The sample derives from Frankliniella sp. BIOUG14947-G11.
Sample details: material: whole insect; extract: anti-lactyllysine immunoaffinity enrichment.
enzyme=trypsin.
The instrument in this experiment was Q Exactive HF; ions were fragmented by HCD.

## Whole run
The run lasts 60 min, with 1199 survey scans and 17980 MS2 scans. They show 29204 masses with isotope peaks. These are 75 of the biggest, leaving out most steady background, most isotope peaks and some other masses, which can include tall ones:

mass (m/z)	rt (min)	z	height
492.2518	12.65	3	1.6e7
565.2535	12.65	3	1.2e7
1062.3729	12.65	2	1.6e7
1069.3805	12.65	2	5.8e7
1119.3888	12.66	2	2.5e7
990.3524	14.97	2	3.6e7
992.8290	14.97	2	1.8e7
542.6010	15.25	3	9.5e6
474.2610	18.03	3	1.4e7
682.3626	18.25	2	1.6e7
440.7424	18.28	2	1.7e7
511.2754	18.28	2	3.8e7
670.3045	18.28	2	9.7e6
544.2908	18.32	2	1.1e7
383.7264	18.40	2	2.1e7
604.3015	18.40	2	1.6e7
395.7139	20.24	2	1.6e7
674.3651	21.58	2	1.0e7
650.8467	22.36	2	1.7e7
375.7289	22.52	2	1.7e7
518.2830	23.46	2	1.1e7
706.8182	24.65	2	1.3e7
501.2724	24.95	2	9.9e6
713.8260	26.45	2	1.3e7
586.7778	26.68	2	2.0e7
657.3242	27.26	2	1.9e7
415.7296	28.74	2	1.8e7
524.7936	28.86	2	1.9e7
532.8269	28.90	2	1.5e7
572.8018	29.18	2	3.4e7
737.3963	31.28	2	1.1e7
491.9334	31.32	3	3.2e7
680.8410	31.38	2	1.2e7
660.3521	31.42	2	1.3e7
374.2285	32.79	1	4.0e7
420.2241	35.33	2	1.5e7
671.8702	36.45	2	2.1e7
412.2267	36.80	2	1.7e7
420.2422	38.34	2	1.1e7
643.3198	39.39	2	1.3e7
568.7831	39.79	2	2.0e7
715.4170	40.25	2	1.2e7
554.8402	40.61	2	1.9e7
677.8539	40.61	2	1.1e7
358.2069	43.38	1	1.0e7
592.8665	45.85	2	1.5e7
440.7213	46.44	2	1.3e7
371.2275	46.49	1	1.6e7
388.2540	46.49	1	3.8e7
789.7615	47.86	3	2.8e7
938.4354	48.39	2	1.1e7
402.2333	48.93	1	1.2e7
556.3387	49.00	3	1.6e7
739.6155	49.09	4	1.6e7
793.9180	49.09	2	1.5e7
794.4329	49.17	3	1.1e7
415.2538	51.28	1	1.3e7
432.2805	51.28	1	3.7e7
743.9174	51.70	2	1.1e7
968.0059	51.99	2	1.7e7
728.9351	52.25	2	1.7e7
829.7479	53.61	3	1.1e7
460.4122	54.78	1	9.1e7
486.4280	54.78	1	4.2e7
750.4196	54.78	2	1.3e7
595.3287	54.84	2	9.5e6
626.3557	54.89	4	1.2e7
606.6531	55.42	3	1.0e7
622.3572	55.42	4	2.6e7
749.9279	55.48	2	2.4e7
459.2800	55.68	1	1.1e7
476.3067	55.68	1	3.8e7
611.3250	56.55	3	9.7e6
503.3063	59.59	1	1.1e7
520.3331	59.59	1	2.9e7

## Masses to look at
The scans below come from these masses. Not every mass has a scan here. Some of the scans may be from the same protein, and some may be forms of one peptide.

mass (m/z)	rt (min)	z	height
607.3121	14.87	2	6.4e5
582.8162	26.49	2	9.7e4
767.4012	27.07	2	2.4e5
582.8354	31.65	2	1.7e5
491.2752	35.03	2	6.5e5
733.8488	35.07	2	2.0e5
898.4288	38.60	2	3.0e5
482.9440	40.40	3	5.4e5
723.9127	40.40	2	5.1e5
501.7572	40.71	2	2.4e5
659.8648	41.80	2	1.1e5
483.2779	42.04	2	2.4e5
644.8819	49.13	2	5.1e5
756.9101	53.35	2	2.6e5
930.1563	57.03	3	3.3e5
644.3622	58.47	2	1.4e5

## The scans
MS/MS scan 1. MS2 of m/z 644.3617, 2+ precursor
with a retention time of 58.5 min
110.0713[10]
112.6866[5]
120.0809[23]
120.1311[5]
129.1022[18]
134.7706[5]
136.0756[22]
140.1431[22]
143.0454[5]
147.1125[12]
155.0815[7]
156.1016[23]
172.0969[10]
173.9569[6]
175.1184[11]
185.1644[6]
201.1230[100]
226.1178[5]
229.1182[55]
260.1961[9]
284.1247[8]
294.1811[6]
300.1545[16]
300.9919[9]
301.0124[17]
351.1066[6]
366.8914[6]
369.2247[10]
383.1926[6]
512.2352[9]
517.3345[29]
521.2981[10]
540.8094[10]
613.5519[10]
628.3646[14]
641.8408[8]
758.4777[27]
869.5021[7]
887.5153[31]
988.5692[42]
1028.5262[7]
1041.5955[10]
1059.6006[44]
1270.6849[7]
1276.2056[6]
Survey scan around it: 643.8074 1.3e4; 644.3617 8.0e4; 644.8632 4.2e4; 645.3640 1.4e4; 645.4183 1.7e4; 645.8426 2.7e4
Peptide: DIATELQGK[+72.0211]LK
Conf.: highly likely, 90%
Other contenders: -
Ion assignments: y1-H2O 129.1022, y1 147.1125, a2 201.1230, b2 229.1182, y2 260.1961, b3 300.1545, b4-H2O 383.1926, b5-H2O 512.2352, y4 517.3345, y9-H2O++ 521.2981, y5-NH3 628.3646, y6 758.4777, y7-H2O 869.5021, y7 887.5153, y8 988.5692, b9 1028.5262, y9-H2O 1041.5955, y9 1059.6006

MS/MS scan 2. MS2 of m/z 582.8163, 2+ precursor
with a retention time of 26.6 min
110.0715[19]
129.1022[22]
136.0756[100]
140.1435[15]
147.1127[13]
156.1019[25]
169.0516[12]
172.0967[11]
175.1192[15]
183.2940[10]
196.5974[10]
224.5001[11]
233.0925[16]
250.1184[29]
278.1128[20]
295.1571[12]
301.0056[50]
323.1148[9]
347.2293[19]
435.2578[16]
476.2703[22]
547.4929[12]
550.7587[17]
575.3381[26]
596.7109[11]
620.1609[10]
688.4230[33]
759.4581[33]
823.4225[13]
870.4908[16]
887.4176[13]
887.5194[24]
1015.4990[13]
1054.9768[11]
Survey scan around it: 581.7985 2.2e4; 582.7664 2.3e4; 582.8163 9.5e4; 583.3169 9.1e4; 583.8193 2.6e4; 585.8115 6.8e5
Peptide: YNQALVEK[+72.0211]K
Conf.: highly likely, 90%
Other contenders: -
Ion assignments: y1-H2O 129.1022, Y immonium 136.0756, y1 147.1127, a2 250.1184, b2 278.1128, y2 347.2293, y7-H2O++ 435.2578, y3 476.2703, y4 575.3381, y5 688.4230, y6 759.4581, y7-NH3 870.4908, y7 887.5194

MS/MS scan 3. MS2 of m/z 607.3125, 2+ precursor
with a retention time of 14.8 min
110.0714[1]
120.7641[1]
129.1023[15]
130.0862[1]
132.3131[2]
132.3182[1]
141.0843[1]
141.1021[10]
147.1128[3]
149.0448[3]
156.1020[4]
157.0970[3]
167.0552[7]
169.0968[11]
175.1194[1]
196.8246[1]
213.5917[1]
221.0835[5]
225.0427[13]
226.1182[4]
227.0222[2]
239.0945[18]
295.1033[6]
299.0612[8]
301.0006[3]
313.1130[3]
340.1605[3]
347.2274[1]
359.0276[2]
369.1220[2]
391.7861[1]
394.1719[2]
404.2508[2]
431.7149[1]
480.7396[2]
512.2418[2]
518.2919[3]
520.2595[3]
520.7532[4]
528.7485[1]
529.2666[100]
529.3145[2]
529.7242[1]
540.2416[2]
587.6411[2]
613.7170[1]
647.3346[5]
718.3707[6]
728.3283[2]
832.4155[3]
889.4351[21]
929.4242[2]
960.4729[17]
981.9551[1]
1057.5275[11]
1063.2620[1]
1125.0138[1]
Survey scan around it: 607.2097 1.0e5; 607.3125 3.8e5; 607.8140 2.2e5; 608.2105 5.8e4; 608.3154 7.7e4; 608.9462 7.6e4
Peptide: GVPAGNAENGK[+72.0211]K
Conf.: highly likely, 90%
Other contenders: -
Ion assignments: a2 129.1023, y1-NH3 130.0862, int. PA-CO 141.1021, y1 147.1128, b2 157.0970, int. PA 169.0968, int. PAG 226.1182, int. PAGN 340.1605, y2 347.2274, y3 404.2508, y9++ 480.7396, y4 518.2919, y10-H2O++ 520.2595, y10-NH3++ 520.7532, y10++ 529.2666, int. PAGNAE 540.2416, y5 647.3346, y6 718.3707, y7 832.4155, y8 889.4351, y9 960.4729, y10 1057.5275

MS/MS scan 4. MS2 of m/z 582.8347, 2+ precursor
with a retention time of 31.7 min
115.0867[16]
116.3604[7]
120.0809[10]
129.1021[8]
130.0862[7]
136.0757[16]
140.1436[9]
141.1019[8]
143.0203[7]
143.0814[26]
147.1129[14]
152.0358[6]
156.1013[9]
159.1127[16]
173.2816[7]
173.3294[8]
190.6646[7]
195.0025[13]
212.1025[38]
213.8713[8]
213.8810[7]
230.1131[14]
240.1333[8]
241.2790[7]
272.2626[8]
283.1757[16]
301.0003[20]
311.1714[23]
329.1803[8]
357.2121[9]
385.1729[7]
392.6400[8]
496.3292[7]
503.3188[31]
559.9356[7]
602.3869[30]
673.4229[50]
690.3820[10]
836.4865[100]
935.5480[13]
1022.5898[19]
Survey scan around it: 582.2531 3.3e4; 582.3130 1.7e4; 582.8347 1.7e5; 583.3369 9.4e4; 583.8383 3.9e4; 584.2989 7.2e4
Peptide: AASVYAVGK[+72.0211]VK
Conf.: highly likely, 90%
Other contenders: -
Ion assignments: a2 115.0867, y1-H2O 129.1021, y1-NH3 130.0862, Y immonium 136.0757, b2 143.0814, y1 147.1129, b3-H2O 212.1025, b3 230.1131, b4-H2O 311.1714, b4 329.1803, int. VGK[+72.0211] 357.2121, y4 503.3188, y5 602.3869, y6 673.4229, y7 836.4865, y8 935.5480, y9 1022.5898

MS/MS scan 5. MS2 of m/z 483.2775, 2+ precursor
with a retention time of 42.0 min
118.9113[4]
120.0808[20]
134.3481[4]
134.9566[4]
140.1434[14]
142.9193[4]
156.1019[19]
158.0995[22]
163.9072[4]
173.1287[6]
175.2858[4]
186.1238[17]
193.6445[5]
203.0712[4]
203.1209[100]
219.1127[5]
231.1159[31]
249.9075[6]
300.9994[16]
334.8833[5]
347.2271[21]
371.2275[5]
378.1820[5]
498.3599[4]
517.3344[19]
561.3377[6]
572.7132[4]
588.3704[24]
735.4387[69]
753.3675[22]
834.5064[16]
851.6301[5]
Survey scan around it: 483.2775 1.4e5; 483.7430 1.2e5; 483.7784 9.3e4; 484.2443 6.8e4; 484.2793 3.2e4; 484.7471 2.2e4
Peptide: MVFAGLKK[+72.0211]
Conf.: about even, 50%
Other contenders: MVFAGLK[+72.0211]K - about even, 40%
The doubt is over which residue is modified.
Ion assignments, taking the likeliest candidate: F immonium 120.0808, a2 203.1209, int. FA 219.1127, b2 231.1159, y2 347.2271, b3 378.1820, y4 517.3344, y5 588.3704, y6 735.4387, y7 834.5064

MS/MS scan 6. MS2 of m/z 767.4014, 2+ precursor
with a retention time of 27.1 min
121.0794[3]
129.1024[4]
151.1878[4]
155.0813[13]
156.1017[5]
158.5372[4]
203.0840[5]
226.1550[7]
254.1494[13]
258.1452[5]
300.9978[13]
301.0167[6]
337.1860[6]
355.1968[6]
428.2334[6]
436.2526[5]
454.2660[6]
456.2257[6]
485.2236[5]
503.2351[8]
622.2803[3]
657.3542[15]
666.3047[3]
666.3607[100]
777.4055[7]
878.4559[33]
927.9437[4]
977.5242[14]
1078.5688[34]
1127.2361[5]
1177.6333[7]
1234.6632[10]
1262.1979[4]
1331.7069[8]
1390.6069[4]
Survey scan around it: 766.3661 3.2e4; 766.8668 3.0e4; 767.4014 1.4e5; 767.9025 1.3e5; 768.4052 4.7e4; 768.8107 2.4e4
Peptide: MAPGVTVTNSTK[+72.0211]QK
Conf.: highly likely, 85%
Other contenders: -
Ion assignments: y1-H2O 129.1024, int. PG 155.0813, b2 203.0840, int. PGV 254.1494, y2-NH3 258.1452, int. PGVT 355.1968, a5 428.2334, int. PGVTV 454.2660, b5 456.2257, y12-H2O++ 657.3542, y12++ 666.3607, y6 777.4055, y7 878.4559, y8 977.5242, y9 1078.5688, y10 1177.6333, y11 1234.6632, y12 1331.7069

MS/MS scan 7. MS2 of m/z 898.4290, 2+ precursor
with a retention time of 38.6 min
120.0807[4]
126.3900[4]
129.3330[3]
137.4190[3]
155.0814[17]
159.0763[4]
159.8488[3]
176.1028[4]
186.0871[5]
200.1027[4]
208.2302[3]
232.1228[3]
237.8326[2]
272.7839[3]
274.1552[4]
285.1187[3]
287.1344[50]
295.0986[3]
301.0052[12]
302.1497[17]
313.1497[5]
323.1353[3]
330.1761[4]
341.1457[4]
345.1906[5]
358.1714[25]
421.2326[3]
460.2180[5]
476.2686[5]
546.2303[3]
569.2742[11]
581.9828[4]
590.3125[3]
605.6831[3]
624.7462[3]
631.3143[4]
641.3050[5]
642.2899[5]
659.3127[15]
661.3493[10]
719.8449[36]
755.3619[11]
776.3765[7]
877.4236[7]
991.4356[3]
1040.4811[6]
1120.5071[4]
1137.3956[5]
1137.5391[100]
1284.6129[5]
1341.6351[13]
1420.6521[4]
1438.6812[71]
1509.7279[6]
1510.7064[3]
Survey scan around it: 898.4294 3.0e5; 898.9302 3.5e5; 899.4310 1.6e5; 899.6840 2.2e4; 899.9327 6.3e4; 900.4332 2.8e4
Peptide: TGQAPGFPYTDANK[+72.0211]EK
Conf.: highly likely, 90%
Other contenders: -
Ion assignments: F immonium 120.0807, int. PG 155.0814, b2 159.0763, int. GQ 186.0871, int. QA 200.1027, b3 287.1344, int. PGF 302.1497, a4 330.1761, b4-NH3 341.1457, b4 358.1714, y3 476.2686, y9++ 569.2742, y4 590.3125, a7 631.3143, b7-H2O 641.3050, b7-NH3 642.2899, b7 659.3127, y5 661.3493, y12++ 719.8449, y13++ 755.3619, y6 776.3765, y7 877.4236, y8 1040.4811, y9-NH3 1120.5071, y9 1137.5391, y10 1284.6129, y11 1341.6351, y12 1438.6812, y13 1509.7279

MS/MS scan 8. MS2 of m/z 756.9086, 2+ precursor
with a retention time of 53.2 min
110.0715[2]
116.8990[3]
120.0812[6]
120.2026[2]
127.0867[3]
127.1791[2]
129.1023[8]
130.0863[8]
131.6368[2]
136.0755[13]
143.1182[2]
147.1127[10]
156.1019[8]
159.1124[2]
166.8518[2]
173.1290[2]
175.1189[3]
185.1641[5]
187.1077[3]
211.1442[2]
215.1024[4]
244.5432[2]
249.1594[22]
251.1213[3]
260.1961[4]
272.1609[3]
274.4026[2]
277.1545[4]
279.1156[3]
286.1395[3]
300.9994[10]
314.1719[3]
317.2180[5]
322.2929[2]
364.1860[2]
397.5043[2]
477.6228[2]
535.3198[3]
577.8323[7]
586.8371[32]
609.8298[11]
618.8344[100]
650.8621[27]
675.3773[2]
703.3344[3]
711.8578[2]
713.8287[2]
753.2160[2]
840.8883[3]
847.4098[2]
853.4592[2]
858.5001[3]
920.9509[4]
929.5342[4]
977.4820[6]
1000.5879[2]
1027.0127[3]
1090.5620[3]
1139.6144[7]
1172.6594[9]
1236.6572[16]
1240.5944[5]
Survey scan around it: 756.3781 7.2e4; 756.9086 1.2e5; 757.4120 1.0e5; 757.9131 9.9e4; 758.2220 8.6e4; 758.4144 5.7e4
Peptide: YIPGTK[+72.0211]M[+15.9949]VFAGLK
Conf.: more likely than not, 70%
Other contenders: -
Ion assignments: F immonium 120.0812, y1-H2O 129.1023, y1-NH3 130.0863, Y immonium 136.0755, y1 147.1127, int. IP 211.1442, a2 249.1594, y2 260.1961, b2 277.1545, y3 317.2180, y5 535.3198, y11-CH4SO++ 586.8371, y11-H2O++ 609.8298, y11++ 618.8344, y12++ 675.3773, y10 1139.6144, y11-CH4SO 1172.6594, y11 1236.6572

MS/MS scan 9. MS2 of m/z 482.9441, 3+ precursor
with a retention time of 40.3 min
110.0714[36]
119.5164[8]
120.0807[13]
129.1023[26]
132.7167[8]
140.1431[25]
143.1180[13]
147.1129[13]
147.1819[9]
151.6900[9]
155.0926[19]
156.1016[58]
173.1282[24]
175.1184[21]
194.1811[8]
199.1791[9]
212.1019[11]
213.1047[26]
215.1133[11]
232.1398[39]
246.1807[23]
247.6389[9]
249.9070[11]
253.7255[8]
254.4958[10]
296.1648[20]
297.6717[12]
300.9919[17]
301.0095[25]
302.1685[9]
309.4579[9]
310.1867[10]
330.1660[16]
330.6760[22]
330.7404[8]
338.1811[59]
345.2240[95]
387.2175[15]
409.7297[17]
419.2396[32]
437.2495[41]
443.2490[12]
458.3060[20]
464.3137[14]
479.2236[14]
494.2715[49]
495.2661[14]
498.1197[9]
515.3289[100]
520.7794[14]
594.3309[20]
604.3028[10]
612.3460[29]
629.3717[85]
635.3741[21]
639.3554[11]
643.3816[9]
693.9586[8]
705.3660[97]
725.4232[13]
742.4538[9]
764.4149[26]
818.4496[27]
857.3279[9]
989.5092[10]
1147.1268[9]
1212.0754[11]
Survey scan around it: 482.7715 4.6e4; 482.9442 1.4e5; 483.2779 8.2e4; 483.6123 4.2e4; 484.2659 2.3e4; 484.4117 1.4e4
Peptide: HK[+72.0211]VGPNLNGLIGR
Conf.: highly likely, 90%
Other contenders: -
Ion assignments: H immonium 110.0714, y1 175.1184, int. PN 212.1019, y2-NH3 215.1133, y2 232.1398, b4++ 247.6389, b5++ 296.1648, a2 310.1867, b2 338.1811, y3 345.2240, b7++ 409.7297, b3-H2O 419.2396, b3 437.2495, y4 458.3060, b4 494.2715, y5 515.3289, y6-NH3 612.3460, y6 629.3717, b6 705.3660, y7-NH3 725.4232, y7 742.4538, b7 818.4496, b9 989.5092

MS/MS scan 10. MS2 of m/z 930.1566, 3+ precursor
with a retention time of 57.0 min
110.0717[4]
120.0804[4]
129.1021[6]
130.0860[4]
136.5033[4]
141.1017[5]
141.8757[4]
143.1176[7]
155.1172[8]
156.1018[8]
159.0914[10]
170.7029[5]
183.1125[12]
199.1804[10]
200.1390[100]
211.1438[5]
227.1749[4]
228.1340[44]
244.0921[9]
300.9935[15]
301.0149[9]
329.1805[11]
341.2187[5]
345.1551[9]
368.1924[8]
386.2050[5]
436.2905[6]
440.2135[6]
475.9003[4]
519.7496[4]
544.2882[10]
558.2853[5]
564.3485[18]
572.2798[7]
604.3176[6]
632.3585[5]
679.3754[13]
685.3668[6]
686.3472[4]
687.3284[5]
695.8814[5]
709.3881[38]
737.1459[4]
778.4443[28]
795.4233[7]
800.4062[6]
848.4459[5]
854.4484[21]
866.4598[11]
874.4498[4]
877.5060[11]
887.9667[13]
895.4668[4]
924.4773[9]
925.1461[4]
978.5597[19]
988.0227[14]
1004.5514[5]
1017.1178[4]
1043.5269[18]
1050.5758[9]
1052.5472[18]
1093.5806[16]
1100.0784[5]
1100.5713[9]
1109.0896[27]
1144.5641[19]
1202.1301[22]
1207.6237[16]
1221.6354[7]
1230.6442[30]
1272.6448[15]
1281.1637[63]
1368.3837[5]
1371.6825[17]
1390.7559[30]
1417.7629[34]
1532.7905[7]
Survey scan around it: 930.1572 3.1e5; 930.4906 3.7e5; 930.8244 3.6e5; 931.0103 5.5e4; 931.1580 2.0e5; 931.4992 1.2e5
Peptide: none found

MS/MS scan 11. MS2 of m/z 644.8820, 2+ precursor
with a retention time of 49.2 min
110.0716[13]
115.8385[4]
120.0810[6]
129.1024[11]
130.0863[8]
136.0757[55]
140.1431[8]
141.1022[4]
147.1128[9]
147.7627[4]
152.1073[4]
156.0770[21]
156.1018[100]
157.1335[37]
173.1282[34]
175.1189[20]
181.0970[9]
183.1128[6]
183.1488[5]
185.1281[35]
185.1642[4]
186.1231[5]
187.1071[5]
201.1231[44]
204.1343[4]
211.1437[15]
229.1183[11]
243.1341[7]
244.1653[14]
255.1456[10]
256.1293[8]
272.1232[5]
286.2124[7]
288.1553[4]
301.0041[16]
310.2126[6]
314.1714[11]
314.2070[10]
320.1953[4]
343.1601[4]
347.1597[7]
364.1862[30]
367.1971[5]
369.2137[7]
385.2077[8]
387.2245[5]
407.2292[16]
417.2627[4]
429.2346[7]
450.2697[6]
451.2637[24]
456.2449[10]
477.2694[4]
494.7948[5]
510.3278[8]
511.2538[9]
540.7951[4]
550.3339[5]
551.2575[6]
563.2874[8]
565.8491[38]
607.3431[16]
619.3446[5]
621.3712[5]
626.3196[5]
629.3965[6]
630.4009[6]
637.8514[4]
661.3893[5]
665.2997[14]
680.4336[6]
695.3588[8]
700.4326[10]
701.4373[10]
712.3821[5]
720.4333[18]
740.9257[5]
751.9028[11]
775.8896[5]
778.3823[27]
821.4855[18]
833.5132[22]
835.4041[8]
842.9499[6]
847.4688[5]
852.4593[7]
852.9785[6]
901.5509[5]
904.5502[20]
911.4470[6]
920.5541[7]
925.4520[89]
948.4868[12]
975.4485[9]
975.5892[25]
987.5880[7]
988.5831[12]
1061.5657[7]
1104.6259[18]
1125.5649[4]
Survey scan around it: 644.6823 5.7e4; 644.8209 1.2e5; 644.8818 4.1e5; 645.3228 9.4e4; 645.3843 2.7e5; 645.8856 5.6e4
Peptide: ALEAALIK[+72.0211]YPK
Conf.: highly likely, 90%
Other contenders: -
Ion assignments: y1-H2O 129.1024, y1-NH3 130.0863, Y immonium 136.0757, y1 147.1128, a2 157.1335, b2 185.1281, y2 244.1653, int. EAA 272.1232, b3 314.1714, b4-H2O 367.1971, b4 385.2077, y3 407.2292, y6++ 417.2627, b5 456.2449, int. IK[+72.0211]Y 477.2694, y4 607.3431, y5 720.4333, y6 833.5132, y7 904.5502, y8 975.5892, y9 1104.6259

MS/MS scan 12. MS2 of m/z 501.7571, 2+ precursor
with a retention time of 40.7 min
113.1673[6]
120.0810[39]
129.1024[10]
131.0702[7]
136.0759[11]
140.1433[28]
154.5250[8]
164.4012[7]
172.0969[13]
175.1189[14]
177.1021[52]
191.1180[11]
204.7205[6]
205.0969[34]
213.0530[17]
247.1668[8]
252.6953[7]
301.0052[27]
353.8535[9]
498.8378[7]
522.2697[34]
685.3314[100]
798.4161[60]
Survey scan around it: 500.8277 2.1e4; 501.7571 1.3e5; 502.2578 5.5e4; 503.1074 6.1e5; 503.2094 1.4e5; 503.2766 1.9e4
Peptide: GFLYK[+72.0211]M[+15.9949]R
Conf.: highly likely, 90%
Other contenders: -
Ion assignments: F immonium 120.0810, Y immonium 136.0759, y1 175.1189, a2 177.1021, b2 205.0969, y3 522.2697, y4 685.3314, y5 798.4161

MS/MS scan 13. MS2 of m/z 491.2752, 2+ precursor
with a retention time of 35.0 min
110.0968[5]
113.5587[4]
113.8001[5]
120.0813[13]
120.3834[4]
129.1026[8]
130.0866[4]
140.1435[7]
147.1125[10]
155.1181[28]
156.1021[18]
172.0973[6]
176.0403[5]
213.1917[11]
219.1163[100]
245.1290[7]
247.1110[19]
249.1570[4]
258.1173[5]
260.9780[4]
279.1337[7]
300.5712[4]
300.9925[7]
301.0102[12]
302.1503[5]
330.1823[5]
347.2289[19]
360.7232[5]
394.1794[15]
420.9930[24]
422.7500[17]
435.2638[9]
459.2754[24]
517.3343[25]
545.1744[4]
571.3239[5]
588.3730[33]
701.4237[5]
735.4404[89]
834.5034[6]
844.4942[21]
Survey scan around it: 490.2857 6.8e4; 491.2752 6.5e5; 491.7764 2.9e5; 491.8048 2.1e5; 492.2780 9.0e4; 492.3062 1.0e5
Peptide: M[+15.9949]VFAGLK[+72.0211]K
Conf.: highly likely, 90%
Other contenders: -
Ion assignments: F immonium 120.0813, y1-H2O 129.1026, y1-NH3 130.0866, y1 147.1125, a2 219.1163, b2 247.1110, b3-CH4SO 330.1823, y2 347.2289, b3 394.1794, precursor-CH4SO++ 459.2754, y4 517.3343, b6-CH4SO 571.3239, y5 588.3730, y6 735.4404, y7 834.5034

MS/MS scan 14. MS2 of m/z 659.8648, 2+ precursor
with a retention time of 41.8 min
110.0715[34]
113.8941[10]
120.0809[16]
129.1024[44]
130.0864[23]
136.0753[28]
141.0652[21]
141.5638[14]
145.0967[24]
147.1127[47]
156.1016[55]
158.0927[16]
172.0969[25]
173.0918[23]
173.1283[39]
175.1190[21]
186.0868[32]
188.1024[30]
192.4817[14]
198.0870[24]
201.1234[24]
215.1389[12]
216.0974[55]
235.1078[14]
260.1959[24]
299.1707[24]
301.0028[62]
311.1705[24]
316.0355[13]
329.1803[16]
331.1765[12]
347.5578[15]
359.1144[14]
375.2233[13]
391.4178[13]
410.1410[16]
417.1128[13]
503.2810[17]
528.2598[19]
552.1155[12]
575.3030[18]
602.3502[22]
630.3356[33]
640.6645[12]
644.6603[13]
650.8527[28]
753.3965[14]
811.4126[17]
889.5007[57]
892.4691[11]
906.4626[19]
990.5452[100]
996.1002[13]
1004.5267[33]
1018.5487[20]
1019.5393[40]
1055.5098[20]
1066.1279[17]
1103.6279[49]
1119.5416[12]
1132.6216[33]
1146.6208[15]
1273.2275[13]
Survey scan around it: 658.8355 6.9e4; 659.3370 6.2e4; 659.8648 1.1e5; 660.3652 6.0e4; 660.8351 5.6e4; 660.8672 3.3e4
Peptide: NTLTSK[+72.0211]VQDLK
Conf.: highly likely, 90%
Other contenders: -
Ion assignments: y1-H2O 129.1024, y1-NH3 130.0864, y1 147.1127, a2 188.1024, b2-H2O 198.0870, b2 216.0974, y2 260.1959, b3-H2O 311.1705, b3 329.1803, y3 375.2233, y4 503.2810, y5 602.3502, precursor-H2O++ 650.8527, y7 889.5007, y8 990.5452, y9 1103.6279

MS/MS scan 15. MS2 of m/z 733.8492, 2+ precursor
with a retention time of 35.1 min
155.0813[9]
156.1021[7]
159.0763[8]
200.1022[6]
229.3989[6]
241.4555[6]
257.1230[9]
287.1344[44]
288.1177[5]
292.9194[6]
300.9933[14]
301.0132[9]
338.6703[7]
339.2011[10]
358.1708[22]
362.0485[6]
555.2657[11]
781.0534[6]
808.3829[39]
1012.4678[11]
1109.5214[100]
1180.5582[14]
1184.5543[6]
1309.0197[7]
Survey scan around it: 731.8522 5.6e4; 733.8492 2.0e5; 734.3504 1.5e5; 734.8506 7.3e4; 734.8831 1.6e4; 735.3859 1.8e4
Relative to scan 7, this peptide measures about 329.16 Da lighter. The peaks in common include scan 7's b2, b3 and b4. Shifted by that mass, divided by the ion's charge: scan 7's y9 to 808.3829 (y7 here), y11 to 1012.4678 (y9 here), y12 to 1109.5214 (y10 here), y12++ to 555.2657 (y10++ here), y13 to 1180.5582 (y11 here).
Peptide: TGQAPGFPYTDANK
Conf.: highly likely, 90%
Other contenders: -
Ion assignments: int. PG 155.0813, b2 159.0763, int. QA 200.1022, int. GQA 257.1230, b3 287.1344, int. TDA 288.1177, b4 358.1708, y10++ 555.2657, y7 808.3829, y9 1012.4678, y10 1109.5214, y11 1180.5582

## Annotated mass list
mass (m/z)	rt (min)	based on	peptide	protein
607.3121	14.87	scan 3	GVPAGNAENGK[+72.0211]K	Cytochrome c (A0A6J1SQZ1)
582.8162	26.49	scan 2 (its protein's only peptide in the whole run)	YNQALVEK[+72.0211]K	Lamin Dm0 (A0A6J1TBE2) (rests on one peptide)
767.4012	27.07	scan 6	MAPGVTVTNSTK[+72.0211]QK	Large ribosomal subunit protein uL6 (A0A6J1SP72)
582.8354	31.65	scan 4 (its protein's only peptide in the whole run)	AASVYAVGK[+72.0211]VK	cAMP-dependent protein kinase type II regulatory subunit (A0A6J1T1W7) (rests on one peptide)
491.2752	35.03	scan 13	M[+15.9949]VFAGLK[+72.0211]K	Cytochrome c (A0A6J1SQZ1)
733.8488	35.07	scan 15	TGQAPGFPYTDANK	Cytochrome c (A0A6J1SQZ1)
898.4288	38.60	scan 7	TGQAPGFPYTDANK[+72.0211]EK	Cytochrome c (A0A6J1SQZ1)
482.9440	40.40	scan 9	HK[+72.0211]VGPNLNGLIGR	Cytochrome c (A0A6J1SQZ1)
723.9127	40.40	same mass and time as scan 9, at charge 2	HK[+72.0211]VGPNLNGLIGR	Cytochrome c (A0A6J1SQZ1)
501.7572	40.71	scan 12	GFLYK[+72.0211]M[+15.9949]R	Large ribosomal subunit protein uL6 (A0A6J1SP72)
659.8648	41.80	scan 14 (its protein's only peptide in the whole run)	NTLTSK[+72.0211]VQDLK	Importin subunit beta-1 isoform X1 (A0A9C6WXB7) (rests on one peptide)
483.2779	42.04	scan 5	MVFAGLKK[+72.0211] (site uncertain)	Cytochrome c (A0A6J1SQZ1)
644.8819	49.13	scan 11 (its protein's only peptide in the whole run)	ALEAALIK[+72.0211]YPK	DnaJ homolog subfamily C member 1 (A0A6J1SUQ4) (rests on one peptide)
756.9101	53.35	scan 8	YIPGTK[+72.0211]M[+15.9949]VFAGLK (uncertain)	Cytochrome c (A0A6J1SQZ1), if the peptide is right
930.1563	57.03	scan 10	unknown	-
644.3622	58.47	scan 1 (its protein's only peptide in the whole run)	DIATELQGK[+72.0211]LK	Transferrin (A0A6J1TAF8) (rests on one peptide)

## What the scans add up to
- Scans 3, 5, 7, 9, 13 and 15: 5 peptides of Cytochrome c (LOC113208217, A0A6J1SQZ1, Frankliniella occidentalis). These scans cover residues 2-13, 31-43, 45-60 and 85-92 of its 108 residues. Scan 8 may belong here too.
- Scans 6 and 12: 2 peptides of Large ribosomal subunit protein uL6 (LOC113208369, A0A6J1SP72, Frankliniella occidentalis). These scans cover residues 85-91 and 126-139 of its 189 residues.